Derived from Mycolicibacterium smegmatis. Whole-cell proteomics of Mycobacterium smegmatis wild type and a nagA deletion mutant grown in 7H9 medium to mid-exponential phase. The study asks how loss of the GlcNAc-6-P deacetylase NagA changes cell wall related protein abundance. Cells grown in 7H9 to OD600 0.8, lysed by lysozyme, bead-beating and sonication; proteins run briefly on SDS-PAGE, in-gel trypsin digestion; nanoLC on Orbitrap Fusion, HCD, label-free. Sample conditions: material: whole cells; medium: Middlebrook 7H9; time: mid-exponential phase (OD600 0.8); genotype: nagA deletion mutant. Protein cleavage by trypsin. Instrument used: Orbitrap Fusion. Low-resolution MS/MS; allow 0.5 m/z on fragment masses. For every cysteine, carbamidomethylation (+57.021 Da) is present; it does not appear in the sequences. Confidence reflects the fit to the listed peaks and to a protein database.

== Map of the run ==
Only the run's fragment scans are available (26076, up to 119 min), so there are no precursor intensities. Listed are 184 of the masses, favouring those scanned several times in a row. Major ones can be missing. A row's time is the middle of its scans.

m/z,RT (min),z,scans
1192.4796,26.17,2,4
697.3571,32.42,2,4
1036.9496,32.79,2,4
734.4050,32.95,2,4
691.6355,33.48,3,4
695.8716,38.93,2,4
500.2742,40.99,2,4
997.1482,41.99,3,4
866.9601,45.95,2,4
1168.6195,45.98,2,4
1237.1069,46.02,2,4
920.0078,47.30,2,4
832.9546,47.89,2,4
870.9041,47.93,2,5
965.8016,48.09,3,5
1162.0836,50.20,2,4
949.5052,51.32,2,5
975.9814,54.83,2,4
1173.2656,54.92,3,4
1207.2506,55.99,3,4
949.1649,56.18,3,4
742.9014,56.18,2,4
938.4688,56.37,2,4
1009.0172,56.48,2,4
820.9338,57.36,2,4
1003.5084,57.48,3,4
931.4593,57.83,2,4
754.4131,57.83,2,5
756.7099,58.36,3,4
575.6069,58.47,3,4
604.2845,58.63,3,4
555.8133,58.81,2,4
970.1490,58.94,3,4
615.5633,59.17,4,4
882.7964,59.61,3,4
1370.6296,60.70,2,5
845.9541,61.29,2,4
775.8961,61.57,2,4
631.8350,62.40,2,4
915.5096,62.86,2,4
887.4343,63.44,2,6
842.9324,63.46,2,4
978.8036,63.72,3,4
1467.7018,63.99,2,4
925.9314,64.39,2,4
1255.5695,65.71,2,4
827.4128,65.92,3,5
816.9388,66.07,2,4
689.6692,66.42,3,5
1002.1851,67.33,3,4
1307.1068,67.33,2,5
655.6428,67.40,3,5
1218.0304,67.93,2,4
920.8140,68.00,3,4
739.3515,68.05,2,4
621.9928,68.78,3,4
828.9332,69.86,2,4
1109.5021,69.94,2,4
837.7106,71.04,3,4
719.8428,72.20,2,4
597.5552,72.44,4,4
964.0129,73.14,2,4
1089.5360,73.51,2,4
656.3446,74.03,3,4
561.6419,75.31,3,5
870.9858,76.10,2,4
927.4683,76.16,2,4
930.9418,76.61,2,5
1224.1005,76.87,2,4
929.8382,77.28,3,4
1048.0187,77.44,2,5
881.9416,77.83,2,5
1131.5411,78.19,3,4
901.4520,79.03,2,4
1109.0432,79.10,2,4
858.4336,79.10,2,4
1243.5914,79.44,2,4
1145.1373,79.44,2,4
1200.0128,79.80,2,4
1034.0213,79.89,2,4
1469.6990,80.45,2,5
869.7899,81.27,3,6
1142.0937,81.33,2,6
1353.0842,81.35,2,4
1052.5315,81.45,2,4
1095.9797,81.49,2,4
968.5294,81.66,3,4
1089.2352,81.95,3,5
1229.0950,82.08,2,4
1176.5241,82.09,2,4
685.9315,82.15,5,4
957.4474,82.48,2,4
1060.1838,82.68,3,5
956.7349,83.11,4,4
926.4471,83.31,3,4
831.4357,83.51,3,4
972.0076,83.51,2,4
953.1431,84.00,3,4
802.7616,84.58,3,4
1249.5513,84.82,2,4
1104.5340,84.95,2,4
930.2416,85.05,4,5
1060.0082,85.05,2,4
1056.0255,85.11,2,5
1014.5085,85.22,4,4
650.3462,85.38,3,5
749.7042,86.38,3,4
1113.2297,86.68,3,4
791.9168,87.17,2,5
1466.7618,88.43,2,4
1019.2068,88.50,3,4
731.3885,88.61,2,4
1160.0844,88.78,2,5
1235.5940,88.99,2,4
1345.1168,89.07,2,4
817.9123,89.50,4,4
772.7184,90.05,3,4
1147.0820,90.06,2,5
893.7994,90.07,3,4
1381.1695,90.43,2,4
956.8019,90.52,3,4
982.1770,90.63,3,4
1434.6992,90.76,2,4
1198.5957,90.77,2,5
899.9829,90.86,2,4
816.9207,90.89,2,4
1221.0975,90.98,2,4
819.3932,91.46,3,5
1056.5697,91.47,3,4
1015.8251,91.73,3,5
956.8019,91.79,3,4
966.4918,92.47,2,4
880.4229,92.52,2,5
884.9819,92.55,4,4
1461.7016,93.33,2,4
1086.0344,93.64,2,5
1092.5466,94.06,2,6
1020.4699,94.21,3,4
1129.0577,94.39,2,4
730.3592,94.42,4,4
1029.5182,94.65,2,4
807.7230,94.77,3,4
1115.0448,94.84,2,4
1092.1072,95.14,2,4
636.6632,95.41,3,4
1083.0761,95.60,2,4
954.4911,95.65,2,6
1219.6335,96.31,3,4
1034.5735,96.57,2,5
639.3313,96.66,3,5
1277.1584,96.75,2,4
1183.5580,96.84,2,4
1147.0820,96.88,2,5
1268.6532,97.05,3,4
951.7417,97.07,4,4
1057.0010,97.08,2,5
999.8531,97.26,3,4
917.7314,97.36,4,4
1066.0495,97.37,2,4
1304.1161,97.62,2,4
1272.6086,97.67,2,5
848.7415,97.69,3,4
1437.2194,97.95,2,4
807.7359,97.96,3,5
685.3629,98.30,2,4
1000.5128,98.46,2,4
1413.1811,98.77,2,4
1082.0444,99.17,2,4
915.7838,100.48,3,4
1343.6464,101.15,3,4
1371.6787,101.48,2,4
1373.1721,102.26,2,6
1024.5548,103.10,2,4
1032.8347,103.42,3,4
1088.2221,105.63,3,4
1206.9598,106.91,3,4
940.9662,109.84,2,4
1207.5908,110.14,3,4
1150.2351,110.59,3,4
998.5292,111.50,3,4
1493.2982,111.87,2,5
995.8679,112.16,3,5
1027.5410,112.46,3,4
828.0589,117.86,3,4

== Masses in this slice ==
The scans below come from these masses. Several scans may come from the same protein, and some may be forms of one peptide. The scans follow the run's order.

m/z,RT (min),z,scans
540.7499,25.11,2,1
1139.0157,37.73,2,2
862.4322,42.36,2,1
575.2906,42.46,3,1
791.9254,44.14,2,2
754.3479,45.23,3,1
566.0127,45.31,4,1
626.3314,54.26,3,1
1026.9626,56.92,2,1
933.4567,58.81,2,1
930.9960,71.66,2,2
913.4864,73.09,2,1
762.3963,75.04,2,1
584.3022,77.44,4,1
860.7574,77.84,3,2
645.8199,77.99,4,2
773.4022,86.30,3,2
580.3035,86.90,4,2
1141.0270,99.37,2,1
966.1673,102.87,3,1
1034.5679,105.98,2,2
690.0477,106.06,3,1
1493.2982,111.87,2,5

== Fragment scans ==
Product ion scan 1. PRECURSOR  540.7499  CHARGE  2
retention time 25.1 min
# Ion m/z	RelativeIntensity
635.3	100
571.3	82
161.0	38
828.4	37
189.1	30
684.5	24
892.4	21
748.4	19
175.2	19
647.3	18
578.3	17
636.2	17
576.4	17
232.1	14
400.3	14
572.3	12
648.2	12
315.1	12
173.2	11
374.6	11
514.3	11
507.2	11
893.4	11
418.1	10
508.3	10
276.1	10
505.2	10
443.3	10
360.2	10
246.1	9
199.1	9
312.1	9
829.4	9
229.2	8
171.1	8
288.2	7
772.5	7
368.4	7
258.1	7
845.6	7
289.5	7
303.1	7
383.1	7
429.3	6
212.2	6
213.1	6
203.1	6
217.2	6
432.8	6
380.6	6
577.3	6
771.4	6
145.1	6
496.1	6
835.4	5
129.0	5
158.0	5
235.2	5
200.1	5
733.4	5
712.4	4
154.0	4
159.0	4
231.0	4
Ions assigned: y1-NH3 158.0 | a2 161.0 | b2-H2O 171.1 | y1 175.2 | b2 189.1 | y2 232.1 | b3 246.1 | b4-H2O 315.1 | y3 360.2 | y7^2 374.6 | y8^2 or a5 418.1 | y4 507.2 | y5 578.3 | y6 635.3 | y6 iso1 636.2 | y7 748.4 | y8 835.4 | y9 892.4 | y9 iso1 893.4
Peptide candidates:
1. GMGSLGAM[Oxidation]QGR - very strong
Source protein: Inosine-5'-monophosphate dehydrogenase (guaB, I7G4D6)

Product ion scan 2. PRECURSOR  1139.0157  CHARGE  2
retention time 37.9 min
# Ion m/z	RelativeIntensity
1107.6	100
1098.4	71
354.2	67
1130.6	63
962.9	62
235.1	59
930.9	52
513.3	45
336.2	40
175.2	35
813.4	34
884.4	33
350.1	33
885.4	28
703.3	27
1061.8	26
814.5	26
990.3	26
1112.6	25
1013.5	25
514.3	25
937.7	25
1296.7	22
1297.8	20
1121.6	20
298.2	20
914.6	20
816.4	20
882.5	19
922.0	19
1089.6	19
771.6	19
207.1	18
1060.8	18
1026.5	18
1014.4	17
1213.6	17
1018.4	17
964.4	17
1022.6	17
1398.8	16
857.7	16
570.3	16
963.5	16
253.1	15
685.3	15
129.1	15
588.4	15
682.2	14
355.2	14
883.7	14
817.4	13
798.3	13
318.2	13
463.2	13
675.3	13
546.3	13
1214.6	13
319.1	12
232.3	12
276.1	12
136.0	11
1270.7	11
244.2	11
Ions assigned: Y immonium 136.0 | y1 175.2 | y2 276.1 | b3-H2O 336.2 | b3 354.2 | b3 iso1 355.2 | b5-H2O 570.3 | b5 588.4 | a6 675.3 | b6-H2O 685.3 | b6 703.3 | b7-H2O 798.3 | y6 813.4 | b7 816.4 | y7 884.4 | y16^2 962.9 | y8 1013.5 | y8 iso1 1014.4 | y9 1112.6 | y10 1213.6 | y10 iso1 1214.6
Peptide candidates:
1. ESHPHDITM[Oxidation]TVEAPNYYTR - very strong
Source protein: Inosine-5'-monophosphate dehydrogenase (guaB, I7G4D6)

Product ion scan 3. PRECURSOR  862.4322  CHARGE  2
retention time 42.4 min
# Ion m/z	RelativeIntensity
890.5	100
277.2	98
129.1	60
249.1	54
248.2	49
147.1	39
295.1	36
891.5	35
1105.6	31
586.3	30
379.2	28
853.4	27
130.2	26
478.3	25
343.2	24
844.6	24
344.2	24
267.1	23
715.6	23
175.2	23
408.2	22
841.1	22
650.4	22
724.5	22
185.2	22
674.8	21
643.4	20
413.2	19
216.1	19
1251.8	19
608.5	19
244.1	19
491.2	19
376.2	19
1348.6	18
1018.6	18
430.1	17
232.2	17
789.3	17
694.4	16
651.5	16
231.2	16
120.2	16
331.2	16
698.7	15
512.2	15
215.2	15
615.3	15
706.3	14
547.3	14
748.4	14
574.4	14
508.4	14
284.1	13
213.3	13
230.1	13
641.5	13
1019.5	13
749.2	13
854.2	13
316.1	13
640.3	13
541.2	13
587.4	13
Ions assigned: y1-H2O 129.1 | y1 147.1 | y2-NH3 231.2 | y2 248.2 | a2 249.1 | b2 277.2 | b3 376.2 | y3 379.2 | y4 478.3 | b4 491.2 | y12^2 674.8 | y6 694.4 | b6 706.3 | y13^2 724.5 | precursor-H2O^2 853.4 | y8 890.5 | y8 iso1 891.5 | y9 1018.6 | y9 iso1 1019.5 | y10 1105.6 | y12 1348.6
Peptide candidates:
1. FEVDQSKPVSEVMTK - very strong
Source protein: Inosine-5'-monophosphate dehydrogenase (guaB, I7G4D6)

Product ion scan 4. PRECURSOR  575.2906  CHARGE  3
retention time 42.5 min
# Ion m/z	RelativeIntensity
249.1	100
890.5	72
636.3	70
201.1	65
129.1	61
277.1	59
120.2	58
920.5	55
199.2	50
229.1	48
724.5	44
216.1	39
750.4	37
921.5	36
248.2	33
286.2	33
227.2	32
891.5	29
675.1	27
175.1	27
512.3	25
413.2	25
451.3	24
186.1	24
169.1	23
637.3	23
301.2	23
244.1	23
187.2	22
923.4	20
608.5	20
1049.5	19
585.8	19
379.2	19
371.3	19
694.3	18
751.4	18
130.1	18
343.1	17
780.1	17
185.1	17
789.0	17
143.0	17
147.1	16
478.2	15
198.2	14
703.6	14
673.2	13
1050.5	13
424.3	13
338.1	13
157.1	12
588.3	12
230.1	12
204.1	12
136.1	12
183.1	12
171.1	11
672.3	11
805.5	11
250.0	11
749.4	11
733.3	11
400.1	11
Same neutral mass as scan 3, in a different charge state and at about the same time. The peaks in common include scan 3's y1, y2, y3, y4, y6, y8, y12^2 and y13^2.
Ions assigned: F immonium 120.2 | y1-H2O 129.1 | y1 147.1 | y2 248.2 | a2 249.1 | b2 277.1 | y3 379.2 | y4 478.2 | b12^2 673.2 | y12^2 675.1 | y6 694.3 | y13^2 724.5 | y14^2 789.0 | y8 890.5 | y8 iso1 891.5
Peptide candidates:
1. FEVDQSKPVSEVMTK - very strong
Source protein: Inosine-5'-monophosphate dehydrogenase (guaB, I7G4D6)

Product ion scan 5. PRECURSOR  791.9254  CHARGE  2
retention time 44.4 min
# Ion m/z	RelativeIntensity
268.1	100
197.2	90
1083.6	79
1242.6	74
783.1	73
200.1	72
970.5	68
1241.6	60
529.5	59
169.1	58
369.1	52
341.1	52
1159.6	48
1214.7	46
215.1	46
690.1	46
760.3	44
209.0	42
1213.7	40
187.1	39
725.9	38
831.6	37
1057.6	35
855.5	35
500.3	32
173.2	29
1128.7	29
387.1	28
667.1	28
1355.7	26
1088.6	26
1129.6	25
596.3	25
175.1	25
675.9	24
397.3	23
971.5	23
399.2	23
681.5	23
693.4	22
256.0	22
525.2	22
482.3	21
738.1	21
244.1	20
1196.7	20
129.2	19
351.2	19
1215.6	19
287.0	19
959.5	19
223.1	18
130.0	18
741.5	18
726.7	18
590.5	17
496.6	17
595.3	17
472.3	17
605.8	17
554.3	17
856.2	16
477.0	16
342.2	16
Ions assigned: y1-H2O 129.2 | a2 200.1 | a6 596.3 | y7 760.3 | precursor-H2O^2 783.1 | y8 831.6 | y9 959.5 | y10 1088.6 | y11 1159.6 | y13 1355.7
Peptide candidates:
1. NLPVAEQAGQVETVK - strong
Source protein: Inosine-5'-monophosphate dehydrogenase (guaB, I7G4D6)

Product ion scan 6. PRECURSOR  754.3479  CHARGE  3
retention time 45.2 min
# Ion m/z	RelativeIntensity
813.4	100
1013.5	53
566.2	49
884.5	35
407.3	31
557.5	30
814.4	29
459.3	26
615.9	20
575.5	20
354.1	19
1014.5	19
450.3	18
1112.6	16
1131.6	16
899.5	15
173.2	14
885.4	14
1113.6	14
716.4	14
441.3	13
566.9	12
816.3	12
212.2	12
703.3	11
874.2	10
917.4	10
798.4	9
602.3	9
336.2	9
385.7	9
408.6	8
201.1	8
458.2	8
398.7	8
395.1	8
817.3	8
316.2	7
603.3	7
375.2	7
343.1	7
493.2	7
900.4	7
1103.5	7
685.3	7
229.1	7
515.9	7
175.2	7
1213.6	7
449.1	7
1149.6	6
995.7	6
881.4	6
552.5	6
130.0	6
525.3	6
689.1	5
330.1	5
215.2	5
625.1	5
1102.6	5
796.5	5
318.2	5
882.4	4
Relative to scan 2, this peptide measures about 15.99 Da lighter. The peaks in common include scan 2's b6, b7, y1, y6, y7, y8, y9 and y10.
Ions assigned: y1 175.2 | b3-H2O 336.2 | b3 354.1 | y6^2 407.3 | b7^2 408.6 | b8^2 459.3 | b10-H2O^2 566.2 | b10^2 575.5 | y4 602.3 | b11-H2O^2 615.9 | b11^2 625.1 | b6-H2O 685.3 | b6 703.3 | y5 716.4 | b7-H2O 798.4 | y6 813.4 | y6 iso1 814.4 | b7 816.3 | b7 iso1 817.3 | y7 884.5 | y7 iso1 885.4 | b8-H2O 899.5 | b8-H2O iso1 900.4 | b8 917.4 | y8 1013.5 | y8 iso1 1014.5 | y9 1112.6 | y9 iso1 1113.6 | b10-H2O 1131.6 | b10 1149.6 | y10 1213.6
Peptide candidates:
1. ESHPHDITMTVEAPNYYTR - very strong
Source protein: Inosine-5'-monophosphate dehydrogenase (guaB, I7G4D6)

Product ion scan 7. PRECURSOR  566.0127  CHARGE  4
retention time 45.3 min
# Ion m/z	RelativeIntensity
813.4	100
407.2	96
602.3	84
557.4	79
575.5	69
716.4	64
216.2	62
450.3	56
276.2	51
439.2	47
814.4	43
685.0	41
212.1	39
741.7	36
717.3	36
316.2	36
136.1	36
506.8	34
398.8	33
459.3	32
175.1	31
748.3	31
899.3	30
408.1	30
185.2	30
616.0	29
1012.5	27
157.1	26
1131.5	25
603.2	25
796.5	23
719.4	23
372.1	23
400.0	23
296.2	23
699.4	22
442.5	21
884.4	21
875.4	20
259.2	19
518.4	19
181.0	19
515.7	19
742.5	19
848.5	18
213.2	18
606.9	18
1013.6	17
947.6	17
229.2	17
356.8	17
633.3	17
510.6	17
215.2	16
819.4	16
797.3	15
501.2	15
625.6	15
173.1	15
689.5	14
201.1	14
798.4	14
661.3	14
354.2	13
The same neutral mass as scan 6, in a different charge state and at about the same time. Recurring here: scan 6's b8^2, b10^2, y1, y4, y5, y6, y6^2 and y7.
Ions assigned: Y immonium 136.1 | y1-H2O 157.1 | y1 175.1 | y2-NH3 259.2 | y2 276.2 | b3 354.2 | y6^2 407.2 | y3 439.2 | b8^2 459.3 | b9-H2O^2 515.7 | b10^2 575.5 | y4 602.3 | y4 iso1 603.2 | b11-H2O^2 616.0 | b12^2 689.5 | y5-NH3 699.4 | y5 716.4 | y5 iso1 717.3 | y6 813.4 | y6 iso1 814.4 | y7 884.4 | b10-H2O 1131.5
Peptide candidates:
1. ESHPHDITMTVEAPNYYTR - very strong
Source protein: Inosine-5'-monophosphate dehydrogenase (guaB, I7G4D6)

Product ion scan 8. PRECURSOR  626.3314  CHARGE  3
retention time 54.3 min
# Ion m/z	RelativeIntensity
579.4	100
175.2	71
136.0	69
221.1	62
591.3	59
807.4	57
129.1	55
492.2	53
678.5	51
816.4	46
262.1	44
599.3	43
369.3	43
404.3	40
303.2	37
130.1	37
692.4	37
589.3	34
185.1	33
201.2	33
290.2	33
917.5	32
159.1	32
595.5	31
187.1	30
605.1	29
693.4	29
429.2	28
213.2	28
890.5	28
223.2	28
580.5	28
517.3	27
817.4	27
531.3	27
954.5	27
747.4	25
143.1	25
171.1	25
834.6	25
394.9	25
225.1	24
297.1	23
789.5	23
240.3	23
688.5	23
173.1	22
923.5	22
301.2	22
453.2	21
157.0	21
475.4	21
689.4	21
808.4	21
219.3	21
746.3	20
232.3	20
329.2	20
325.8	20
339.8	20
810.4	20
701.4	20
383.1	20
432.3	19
Ions assigned: y1 175.2 | b3^2 185.1 | y2 262.1 | b5^2 290.2 | b6^2 339.8 | b3 369.3 | y7^2 404.3 | y4 492.2 | b5 579.4 | b5 iso1 580.5 | y5 591.3 | b6 678.5 | y6 692.4 | y7-H2O 789.5 | y7 807.4 | b8-H2O 834.6 | b9 923.5 | y8 954.5
Peptide candidates:
1. LRVPLVSSAM[Oxidation]DTVTESR - very strong
Source protein: Inosine-5'-monophosphate dehydrogenase (guaB, I7G4D6)

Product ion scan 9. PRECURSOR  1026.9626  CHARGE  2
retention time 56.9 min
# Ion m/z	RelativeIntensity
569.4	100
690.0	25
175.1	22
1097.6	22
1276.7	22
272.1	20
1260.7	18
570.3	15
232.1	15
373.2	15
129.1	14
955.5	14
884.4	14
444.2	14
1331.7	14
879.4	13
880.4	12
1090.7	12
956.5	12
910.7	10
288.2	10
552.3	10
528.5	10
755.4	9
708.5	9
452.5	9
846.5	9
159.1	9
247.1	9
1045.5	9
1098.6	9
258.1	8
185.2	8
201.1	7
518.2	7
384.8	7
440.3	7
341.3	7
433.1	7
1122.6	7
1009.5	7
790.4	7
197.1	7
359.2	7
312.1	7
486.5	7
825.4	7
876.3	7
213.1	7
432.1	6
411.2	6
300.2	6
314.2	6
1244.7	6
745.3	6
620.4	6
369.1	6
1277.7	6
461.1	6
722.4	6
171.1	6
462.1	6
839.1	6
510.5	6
Ions assigned: y1 175.1 | b2 247.1 | y2 272.1 | y3 373.2 | b5-H2O 518.2 | y5-NH3 552.3 | y5 569.4 | y5 iso1 570.3 | y7 755.4 | y8 884.4 | y9 955.5 | y11 1097.6 | y11 iso1 1098.6 | y12 1260.7 | y13 1331.7
Peptide candidates:
1. MDSTTGEAYAAAEADPVTPR - very strong
Source protein: Pyridoxamine 5'-phosphate oxidase family protein (MSMEG_6519, A0R6E4)

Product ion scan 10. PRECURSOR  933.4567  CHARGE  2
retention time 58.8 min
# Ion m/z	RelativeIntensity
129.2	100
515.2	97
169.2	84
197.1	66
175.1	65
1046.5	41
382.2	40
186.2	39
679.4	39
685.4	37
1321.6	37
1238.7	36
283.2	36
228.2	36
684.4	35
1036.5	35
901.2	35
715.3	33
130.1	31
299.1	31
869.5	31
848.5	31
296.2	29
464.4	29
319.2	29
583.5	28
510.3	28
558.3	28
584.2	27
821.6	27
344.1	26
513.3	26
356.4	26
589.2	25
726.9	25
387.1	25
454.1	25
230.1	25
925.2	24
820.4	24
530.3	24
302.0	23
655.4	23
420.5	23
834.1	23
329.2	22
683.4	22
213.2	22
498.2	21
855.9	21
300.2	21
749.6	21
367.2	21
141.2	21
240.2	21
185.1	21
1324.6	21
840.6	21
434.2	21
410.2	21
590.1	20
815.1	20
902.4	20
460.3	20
Ions assigned: y1 175.1 | b2 186.2 | b3 283.2 | y3 319.2 | b4 382.2 | y5-NH3 498.2 | y5 515.2 | y7 685.4 | y8 848.5 | y10 1036.5 | y12 1238.7
Peptide candidates:
1. ANPVVM[Oxidation]DSSTYGLPVGSR - very strong
Source protein: ErfK/YbiS/YcfS/YnhG family protein (MSMEG_1322, A0QS24)

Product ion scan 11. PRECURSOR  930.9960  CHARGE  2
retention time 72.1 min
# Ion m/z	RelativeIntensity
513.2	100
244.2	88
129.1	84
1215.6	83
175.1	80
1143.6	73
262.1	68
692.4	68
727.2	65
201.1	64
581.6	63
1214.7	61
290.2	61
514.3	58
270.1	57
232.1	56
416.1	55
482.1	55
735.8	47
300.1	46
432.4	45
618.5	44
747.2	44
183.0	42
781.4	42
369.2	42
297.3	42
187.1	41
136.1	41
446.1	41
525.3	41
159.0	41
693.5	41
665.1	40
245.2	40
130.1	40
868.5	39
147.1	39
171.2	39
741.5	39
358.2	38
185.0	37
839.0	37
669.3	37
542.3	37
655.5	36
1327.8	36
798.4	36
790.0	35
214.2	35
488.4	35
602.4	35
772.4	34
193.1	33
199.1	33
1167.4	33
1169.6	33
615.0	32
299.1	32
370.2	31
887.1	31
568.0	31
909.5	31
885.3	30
Compared with scan 8, the neutral mass is about 15.99 Da lighter. Shared peaks include scan 8's b3, y1, y2 and y6.
Ions assigned: y1 175.1 | y2 262.1 | b2 270.1 | b3 369.2 | y6 692.4 | y14^2 747.2 | b11 1169.6
Peptide candidates:
1. LRVPLVSSAMDTVTESR - strong
Source protein: Inosine-5'-monophosphate dehydrogenase (guaB, I7G4D6)

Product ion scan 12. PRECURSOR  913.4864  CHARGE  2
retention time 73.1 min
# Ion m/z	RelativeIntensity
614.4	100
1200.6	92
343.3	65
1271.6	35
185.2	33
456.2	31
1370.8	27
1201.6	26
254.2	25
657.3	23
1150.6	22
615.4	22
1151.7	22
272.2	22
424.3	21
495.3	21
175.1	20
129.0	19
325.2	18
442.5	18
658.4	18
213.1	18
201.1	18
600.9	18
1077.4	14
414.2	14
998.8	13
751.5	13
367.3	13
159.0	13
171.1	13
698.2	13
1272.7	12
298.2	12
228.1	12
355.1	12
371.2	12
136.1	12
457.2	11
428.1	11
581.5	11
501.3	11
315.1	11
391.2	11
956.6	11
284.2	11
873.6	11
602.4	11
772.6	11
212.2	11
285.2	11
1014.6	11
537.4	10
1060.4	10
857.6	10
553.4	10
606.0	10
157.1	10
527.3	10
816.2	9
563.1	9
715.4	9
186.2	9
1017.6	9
Ions assigned: y1-H2O 157.1 | b2 159.0 | y1 175.1 | y2-H2O 228.1 | b3-H2O 254.2 | b3 272.2 | b4-H2O 325.2 | b4 343.3 | b5 456.2 | b5 iso1 457.2 | a6 527.3 | b6-H2O 537.4 | y12^2 600.9 | y6 614.4 | y6 iso1 615.4 | y12 1200.6 | y12 iso1 1201.6 | y13 1271.6 | y13 iso1 1272.7 | y14 1370.8
Peptide candidates:
1. ASIAIVAPSAESDPLASAR - very strong
Source protein: Pyridoxamine 5'-phosphate oxidase family protein (MSMEG_6519, A0R6E4)

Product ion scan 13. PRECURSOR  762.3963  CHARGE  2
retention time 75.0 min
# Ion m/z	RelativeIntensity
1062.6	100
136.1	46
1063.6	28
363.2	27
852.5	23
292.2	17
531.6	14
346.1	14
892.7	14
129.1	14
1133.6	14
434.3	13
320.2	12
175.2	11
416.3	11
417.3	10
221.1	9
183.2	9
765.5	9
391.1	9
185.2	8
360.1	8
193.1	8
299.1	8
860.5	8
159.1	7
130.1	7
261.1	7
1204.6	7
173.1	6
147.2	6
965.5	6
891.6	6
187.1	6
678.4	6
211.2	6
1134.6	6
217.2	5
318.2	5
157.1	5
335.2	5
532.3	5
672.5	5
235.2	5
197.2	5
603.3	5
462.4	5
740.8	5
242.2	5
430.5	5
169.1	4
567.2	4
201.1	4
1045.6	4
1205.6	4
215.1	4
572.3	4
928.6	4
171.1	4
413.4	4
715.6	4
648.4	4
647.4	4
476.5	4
Ions assigned: a2 129.1 | Y immonium 136.1 | y1 175.2 | a3 292.2 | b3 320.2 | a4 363.2 | b4 391.1 | y3 416.3 | a5 434.3 | b5 462.4 | b7 672.5 | y5 678.4 | y6 765.5 | y7 852.5 | y9-NH3 1045.6 | y9 1062.6 | y9 iso1 1063.6 | y10 1133.6 | y10 iso1 1134.6 | y11 1204.6 | y11 iso1 1205.6
Peptide candidates:
1. VGYAAPISSFDQLR - very strong
Source protein: Pyridoxamine 5'-phosphate oxidase family protein (MSMEG_6519, A0R6E4)

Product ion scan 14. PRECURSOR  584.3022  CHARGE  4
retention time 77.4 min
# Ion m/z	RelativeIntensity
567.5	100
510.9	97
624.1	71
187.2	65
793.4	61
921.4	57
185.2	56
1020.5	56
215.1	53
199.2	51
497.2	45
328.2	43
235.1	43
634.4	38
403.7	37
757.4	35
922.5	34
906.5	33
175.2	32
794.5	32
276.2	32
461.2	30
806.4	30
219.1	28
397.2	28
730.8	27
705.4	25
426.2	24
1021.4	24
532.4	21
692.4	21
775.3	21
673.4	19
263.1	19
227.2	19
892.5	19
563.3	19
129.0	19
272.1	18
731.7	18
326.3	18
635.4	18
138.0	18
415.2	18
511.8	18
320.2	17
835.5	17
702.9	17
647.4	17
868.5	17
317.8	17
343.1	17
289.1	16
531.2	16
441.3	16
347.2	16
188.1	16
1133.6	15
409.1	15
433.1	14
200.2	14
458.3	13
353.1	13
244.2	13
Ions assigned: y1 175.2 | b2 219.1 | y2 289.1 | y5^2 317.8 | b3 320.2 | y7^2 403.7 | b4-H2O 415.2 | y3 426.2 | b4 433.1 | y8^2 461.2 | y4 497.2 | y9^2 510.9 | b5 532.4 | y10^2 567.5 | y11^2 624.1 | y5 634.4 | y5 iso1 635.4 | b6 647.4 | y12^2 673.4 | y6 705.4 | y13^2 730.8 | b8-H2O 757.4 | b8 775.3 | y7 806.4 | y16-H2O^2 835.5 | y8 921.4 | y8 iso1 922.5 | y9 1020.5 | y9 iso1 1021.4 | y10 1133.6
Peptide candidates:
1. AM[Oxidation]TLVDAGVDVLIVDTAHAHNR - very strong
Source protein: Inosine-5'-monophosphate dehydrogenase (guaB, I7G4D6)

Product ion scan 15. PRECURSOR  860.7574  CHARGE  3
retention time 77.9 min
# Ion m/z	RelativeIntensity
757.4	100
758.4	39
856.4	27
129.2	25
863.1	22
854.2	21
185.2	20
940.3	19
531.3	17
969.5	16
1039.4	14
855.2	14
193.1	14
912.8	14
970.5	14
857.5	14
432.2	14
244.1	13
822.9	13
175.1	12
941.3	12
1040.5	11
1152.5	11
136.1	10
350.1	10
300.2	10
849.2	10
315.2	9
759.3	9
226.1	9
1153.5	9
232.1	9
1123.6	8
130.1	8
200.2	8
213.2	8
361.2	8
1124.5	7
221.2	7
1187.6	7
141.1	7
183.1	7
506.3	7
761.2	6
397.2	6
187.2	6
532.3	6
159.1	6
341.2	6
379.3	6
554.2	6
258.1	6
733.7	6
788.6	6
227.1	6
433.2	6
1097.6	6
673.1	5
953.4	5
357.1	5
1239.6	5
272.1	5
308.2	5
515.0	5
Ions assigned: Y immonium 136.1 | y1 175.1 | y2 232.1 | a2 244.1 | b2 272.1 | y3 361.2 | y7^2 379.3 | y5 531.3 | y5 iso1 532.3 | a4 554.2 | y7 757.4 | y7 iso1 758.4 | y8 856.4 | y8 iso1 857.5 | b14^2 863.1 | b15^2 912.8 | b7 940.3 | b7 iso1 941.3 | y9 969.5 | b8 1039.4 | b8 iso1 1040.5 | y10 1097.6 | b9 1152.5 | b9 iso1 1153.5 | b10 1239.6
Peptide candidates:
1. DRYFQDDVLSEDKLVPEGIEGR - very strong
Source protein: Inosine-5'-monophosphate dehydrogenase (guaB, I7G4D6)

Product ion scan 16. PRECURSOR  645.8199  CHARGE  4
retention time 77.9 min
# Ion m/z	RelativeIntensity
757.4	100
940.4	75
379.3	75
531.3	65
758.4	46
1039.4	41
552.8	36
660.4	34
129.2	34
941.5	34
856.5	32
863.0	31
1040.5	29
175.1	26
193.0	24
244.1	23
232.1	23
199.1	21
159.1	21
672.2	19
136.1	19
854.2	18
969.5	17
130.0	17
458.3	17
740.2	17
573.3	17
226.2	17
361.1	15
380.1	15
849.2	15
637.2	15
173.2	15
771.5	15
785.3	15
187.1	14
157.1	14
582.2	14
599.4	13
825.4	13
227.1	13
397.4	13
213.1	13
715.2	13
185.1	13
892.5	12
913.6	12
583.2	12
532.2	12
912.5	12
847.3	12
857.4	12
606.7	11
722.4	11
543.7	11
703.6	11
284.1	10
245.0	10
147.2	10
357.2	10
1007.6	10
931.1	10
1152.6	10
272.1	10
The same neutral mass as scan 15, in a different charge state and at about the same time. Shared peaks include that scan's y1, y2, y3, y5, y7, y7^2, y8 and y9.
Ions assigned: Y immonium 136.1 | y1 175.1 | y2 232.1 | a2 244.1 | b2 272.1 | y3 361.1 | y7^2 379.3 | y5 531.3 | y5 iso1 532.2 | b4 582.2 | y11^2 606.7 | y6 660.4 | y13^2 715.2 | y7 757.4 | y7 iso1 758.4 | y14^2 771.5 | b6 825.4 | y8 856.5 | y8 iso1 857.4 | b14^2 863.0 | b15^2 912.5 | b7 940.4 | b7 iso1 941.5 | y9 969.5 | b8 1039.4 | b8 iso1 1040.5 | b9 1152.6
Peptide candidates:
1. DRYFQDDVLSEDKLVPEGIEGR - very strong
Source protein: Inosine-5'-monophosphate dehydrogenase (guaB, I7G4D6)

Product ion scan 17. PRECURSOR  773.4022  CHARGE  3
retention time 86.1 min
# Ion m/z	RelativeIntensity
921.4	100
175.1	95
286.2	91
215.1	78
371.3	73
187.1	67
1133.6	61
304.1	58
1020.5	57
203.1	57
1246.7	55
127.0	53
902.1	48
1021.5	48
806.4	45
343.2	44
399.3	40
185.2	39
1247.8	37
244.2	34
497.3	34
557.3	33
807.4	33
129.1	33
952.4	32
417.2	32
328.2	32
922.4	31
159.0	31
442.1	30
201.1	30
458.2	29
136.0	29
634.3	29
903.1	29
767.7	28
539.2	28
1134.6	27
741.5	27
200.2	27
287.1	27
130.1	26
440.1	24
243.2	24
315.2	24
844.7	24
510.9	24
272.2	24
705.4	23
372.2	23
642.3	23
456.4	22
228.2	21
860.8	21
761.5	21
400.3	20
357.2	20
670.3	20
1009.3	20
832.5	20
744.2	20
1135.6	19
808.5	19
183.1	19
Compared with scan 14, the neutral mass is about 15.99 Da lighter. Recurring here: scan 14's y4, y5, y6, y7, y8, y9, y9^2 and y10. Shifted by that mass: scan 14's b2 to 203.1, b3 to 304.1, b4 to 417.2.
Ions assigned: y1 175.1 | b2 203.1 | y2-NH3 272.2 | b3-H2O 286.2 | b3 304.1 | b4 417.2 | y4 497.3 | y9^2 510.9 | y5 634.3 | y6 705.4 | precursor-H2O^3 767.7 | y7 806.4 | y16^2 844.7 | y17^2 902.1 | y8 921.4 | y8 iso1 922.4 | y9 1020.5 | y10 1133.6 | y10 iso1 1134.6 | y11 1246.7 | y11 iso1 1247.8
Peptide candidates:
1. AMTLVDAGVDVLIVDTAHAHNR - very strong
Source protein: Inosine-5'-monophosphate dehydrogenase (guaB, I7G4D6)

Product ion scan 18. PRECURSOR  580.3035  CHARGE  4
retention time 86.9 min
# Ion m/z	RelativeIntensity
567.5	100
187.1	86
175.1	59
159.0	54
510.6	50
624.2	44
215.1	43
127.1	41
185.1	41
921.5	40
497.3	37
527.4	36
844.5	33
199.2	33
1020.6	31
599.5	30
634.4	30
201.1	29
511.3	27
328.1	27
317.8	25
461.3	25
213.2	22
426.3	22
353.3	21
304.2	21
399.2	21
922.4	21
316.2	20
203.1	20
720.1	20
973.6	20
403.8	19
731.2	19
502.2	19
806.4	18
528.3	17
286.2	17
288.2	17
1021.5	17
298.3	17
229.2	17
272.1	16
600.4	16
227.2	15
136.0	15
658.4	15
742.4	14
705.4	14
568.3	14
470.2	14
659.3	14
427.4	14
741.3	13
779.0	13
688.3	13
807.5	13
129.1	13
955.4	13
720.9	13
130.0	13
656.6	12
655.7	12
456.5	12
Same neutral mass as scan 17, at another charge. Shared peaks include scan 17's b3, y4, y5, y6, y7, y8, y9 and y16^2.
Ions assigned: y1 or a2 175.1 | b2-H2O 185.1 | b2 203.1 | b3-H2O 286.2 | b3 304.2 | y5^2 317.8 | y6^2 353.3 | b4-H2O 399.2 | y7^2 403.8 | y3 426.3 | y8^2 461.3 | y4 497.3 | y10^2 567.5 | y11^2 624.2 | y5 634.4 | y6 705.4 | y13^2 731.2 | y7 806.4 | y16^2 844.5 | y8 921.5 | y8 iso1 922.4 | b10 973.6 | y9 1020.6 | y9 iso1 1021.5
Peptide candidates:
1. AMTLVDAGVDVLIVDTAHAHNR - very strong
Source protein: Inosine-5'-monophosphate dehydrogenase (guaB, I7G4D6)

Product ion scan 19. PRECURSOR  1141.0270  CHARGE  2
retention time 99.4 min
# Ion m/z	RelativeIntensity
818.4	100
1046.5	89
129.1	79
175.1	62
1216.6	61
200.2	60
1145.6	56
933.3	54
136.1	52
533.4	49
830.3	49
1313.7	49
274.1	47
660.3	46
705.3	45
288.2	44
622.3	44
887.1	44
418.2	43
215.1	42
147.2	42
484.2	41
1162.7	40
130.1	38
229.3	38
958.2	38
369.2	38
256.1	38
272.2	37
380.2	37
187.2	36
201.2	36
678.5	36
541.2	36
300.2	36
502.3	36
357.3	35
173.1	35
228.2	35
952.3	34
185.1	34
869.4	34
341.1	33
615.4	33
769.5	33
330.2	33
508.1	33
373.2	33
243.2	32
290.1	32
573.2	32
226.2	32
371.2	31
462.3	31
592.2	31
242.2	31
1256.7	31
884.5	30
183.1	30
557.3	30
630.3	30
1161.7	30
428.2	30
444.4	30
Ions assigned: Y immonium 136.1 | b2 173.1 | y1 175.1 | b3 274.1 | b4-H2O 369.2 | y3 418.2 | b5-H2O 484.2 | b5 502.3 | y4 533.4 | y6 705.3 | y7 818.4 | y8 933.3 | b9 952.3 | y9 1046.5 | y10 1145.6 | y11 1216.6
Peptide candidates:
1. TATLDYDGDIAVLDLGDDENR - very strong
Source protein: Enoyl-CoA hydratase/isomerase (MSMEI_6380, I7GFX0)

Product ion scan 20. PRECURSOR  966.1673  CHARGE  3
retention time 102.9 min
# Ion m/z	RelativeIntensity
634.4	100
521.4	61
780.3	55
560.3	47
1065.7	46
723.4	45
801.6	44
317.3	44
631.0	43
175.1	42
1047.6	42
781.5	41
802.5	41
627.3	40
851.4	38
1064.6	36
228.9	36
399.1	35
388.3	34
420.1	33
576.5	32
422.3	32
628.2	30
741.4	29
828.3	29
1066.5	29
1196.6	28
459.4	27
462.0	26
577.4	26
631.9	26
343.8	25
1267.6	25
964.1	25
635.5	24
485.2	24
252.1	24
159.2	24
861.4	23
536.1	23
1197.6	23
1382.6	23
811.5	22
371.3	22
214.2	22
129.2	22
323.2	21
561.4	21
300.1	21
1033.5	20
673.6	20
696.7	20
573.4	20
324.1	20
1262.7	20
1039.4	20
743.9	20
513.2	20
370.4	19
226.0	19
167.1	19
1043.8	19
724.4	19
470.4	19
Ions assigned: y1-H2O 129.2 | y3^2 159.2 | y3-NH3 300.1 | y3 317.3 | b8^2 or y4-H2O 370.4 | y4-NH3 371.3 | y4 388.3 | y5 459.4 | y6 560.3 | y6 iso1 561.4 | y7 673.6 | y8 801.6 | b17^2 861.4 | y10 1047.6
Peptide candidates:
1. AAMGYTGSATIEQLQQAQFVQITAAGLK - strong
Source protein: Inosine-5'-monophosphate dehydrogenase (guaB, I7G4D6)

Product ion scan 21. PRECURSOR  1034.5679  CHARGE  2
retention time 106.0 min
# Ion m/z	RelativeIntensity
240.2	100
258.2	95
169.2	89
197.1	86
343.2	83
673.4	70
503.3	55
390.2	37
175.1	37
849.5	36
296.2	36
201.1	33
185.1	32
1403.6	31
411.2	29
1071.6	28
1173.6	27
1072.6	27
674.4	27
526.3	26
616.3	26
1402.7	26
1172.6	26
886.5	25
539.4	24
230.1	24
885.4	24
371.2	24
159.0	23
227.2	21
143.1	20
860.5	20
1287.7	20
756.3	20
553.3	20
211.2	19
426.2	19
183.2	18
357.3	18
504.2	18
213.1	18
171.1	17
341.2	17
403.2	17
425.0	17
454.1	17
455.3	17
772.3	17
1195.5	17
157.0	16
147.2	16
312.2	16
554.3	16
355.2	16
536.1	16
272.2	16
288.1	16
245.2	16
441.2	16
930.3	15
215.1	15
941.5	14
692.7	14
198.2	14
Ions assigned: y1-H2O 157.0 | y1 175.1 | b2-H2O 183.2 | b2 201.1 | a3 230.1 | b3-H2O 240.2 | b3 258.2 | y2-NH3 272.2 | a4 343.2 | b4 371.2 | y3 390.2 | y4 503.3 | y4 iso1 504.2 | a6 539.4 | y5 616.3 | y6 673.4 | y6 iso1 674.4 | y7 772.3 | y16^2 849.5 | y8 885.4 | y10 1071.6 | y11 1172.6 | y12 1287.7 | y13 1402.7
Peptide candidates:
1. ISGLPVVDDTGELVGIITNR - very strong
Source protein: Inosine-5'-monophosphate dehydrogenase (guaB, I7G4D6)

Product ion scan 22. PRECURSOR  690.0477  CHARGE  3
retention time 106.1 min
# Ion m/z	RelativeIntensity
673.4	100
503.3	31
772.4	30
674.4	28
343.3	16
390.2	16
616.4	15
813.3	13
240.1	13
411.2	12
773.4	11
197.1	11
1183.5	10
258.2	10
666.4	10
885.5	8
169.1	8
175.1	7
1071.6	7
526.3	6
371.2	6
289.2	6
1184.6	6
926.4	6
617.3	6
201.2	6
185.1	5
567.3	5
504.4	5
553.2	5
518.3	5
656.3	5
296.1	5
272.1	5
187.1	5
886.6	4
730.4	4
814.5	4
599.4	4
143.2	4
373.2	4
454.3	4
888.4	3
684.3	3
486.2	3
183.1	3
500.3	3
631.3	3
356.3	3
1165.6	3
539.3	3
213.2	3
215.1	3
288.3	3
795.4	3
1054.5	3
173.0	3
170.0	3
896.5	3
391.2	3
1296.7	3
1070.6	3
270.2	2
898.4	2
The same neutral mass as scan 21, at another charge and at about the same time. Shared peaks include scan 21's y1, y3, y4, y5, y6, y7, y8 and y10.
Ions assigned: a2 173.0 | y1 175.1 | b2-H2O 183.1 | b2 201.2 | b3-H2O 240.1 | b3 258.2 | y2-NH3 272.1 | y2 289.2 | a4 343.3 | b4 371.2 | y3-NH3 373.2 | y3 390.2 | y3 iso1 391.2 | y4 503.3 | y4 iso1 504.4 | b6 567.3 | y5-NH3 599.4 | y5 616.4 | y5 iso1 617.3 | y6-NH3 656.3 | b7 666.4 | y6 673.4 | y6 iso1 674.4 | y7 772.4 | y7 iso1 773.4 | y8 885.5 | y8 iso1 886.6 | b9 896.5 | b11 1054.5 | y10 1071.6 | b12-H2O 1165.6 | b12 1183.5 | b12 iso1 1184.6 | b13 1296.7
Peptide candidates:
1. ISGLPVVDDTGELVGIITNR - very strong
Source protein: Inosine-5'-monophosphate dehydrogenase (guaB, I7G4D6)

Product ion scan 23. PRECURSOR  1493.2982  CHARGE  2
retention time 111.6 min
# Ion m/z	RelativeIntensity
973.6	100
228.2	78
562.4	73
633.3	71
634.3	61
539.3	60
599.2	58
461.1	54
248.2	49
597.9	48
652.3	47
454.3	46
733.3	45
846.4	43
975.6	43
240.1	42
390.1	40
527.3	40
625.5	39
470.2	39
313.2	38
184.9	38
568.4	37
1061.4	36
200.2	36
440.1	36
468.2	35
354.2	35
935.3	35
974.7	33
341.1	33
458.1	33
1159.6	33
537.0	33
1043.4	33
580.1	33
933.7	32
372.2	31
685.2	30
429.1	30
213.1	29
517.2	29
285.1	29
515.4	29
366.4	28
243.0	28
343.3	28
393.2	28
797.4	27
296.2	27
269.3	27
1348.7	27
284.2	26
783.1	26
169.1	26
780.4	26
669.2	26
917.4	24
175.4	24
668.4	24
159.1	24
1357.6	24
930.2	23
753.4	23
Ions assigned: W immonium 159.1 | a2 200.2 | b2 228.2 | y2 248.2 | a3 313.2 | b3 341.1 | y4 390.1 | y5 461.1 | b5-NH3 468.2 | y6 562.4 | y7 633.3 | b7-NH3 652.3 | b7 669.2 | y11 973.6 | y11 iso1 974.7 | y12 1159.6
Peptide candidates:
1. LNLGSIANTTELTEQQLWGALVATAAATK - strong
Source protein: Alkyl hydroperoxide reductase AhpD (ahpD, Q50441)

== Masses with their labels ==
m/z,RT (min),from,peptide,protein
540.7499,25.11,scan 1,GMGSLGAM[Oxidation]QGR,guaB
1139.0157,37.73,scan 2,ESHPHDITM[Oxidation]TVEAPNYYTR,guaB
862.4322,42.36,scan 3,FEVDQSKPVSEVMTK,guaB
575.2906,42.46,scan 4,FEVDQSKPVSEVMTK,guaB
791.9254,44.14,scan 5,NLPVAEQAGQVETVK,guaB
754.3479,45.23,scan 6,ESHPHDITMTVEAPNYYTR,guaB
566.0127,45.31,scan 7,ESHPHDITMTVEAPNYYTR,guaB
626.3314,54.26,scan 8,LRVPLVSSAM[Oxidation]DTVTESR,guaB
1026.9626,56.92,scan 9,MDSTTGEAYAAAEADPVTPR,Pyridoxamine 5'-phosphate oxidase family protein (A0R6E4)
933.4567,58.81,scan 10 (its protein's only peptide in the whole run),ANPVVM[Oxidation]DSSTYGLPVGSR,ErfK/YbiS/YcfS/YnhG family protein (A0QS24) (rests on one peptide)
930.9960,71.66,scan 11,LRVPLVSSAMDTVTESR,guaB
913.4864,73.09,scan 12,ASIAIVAPSAESDPLASAR,Pyridoxamine 5'-phosphate oxidase family protein (A0R6E4)
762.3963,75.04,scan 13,VGYAAPISSFDQLR,Pyridoxamine 5'-phosphate oxidase family protein (A0R6E4)
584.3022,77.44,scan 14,AM[Oxidation]TLVDAGVDVLIVDTAHAHNR,guaB
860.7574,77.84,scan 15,DRYFQDDVLSEDKLVPEGIEGR,guaB
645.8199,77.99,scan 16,DRYFQDDVLSEDKLVPEGIEGR,guaB
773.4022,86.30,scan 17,AMTLVDAGVDVLIVDTAHAHNR,guaB
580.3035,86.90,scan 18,AMTLVDAGVDVLIVDTAHAHNR,guaB
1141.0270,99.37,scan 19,TATLDYDGDIAVLDLGDDENR,Enoyl-CoA hydratase/isomerase (I7GFX0)
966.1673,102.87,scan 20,AAMGYTGSATIEQLQQAQFVQITAAGLK,guaB
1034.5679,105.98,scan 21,ISGLPVVDDTGELVGIITNR,guaB
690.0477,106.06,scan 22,ISGLPVVDDTGELVGIITNR,guaB
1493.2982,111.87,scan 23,LNLGSIANTTELTEQQLWGALVATAAATK,ahpD

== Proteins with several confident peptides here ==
- Scans 1, 2, 3, 4, 5, 6, 7, 8, 11, 14, 15, 16, 17, 18, 20, 21 and 22: 9 peptides of Inosine-5'-monophosphate dehydrogenase (guaB, I7G4D6). These scans cover residues 111-127, 144-158, 189-208, 212-226, 304-325, 458-468, 477-498 and 518-564 of its 564 residues.
- Scans 9, 12 and 13: 3 peptides of Pyridoxamine 5'-phosphate oxidase family protein (MSMEG_6519, A0R6E4). These scans cover residues 89-107, 164-183 and 240-253 of its 266 residues.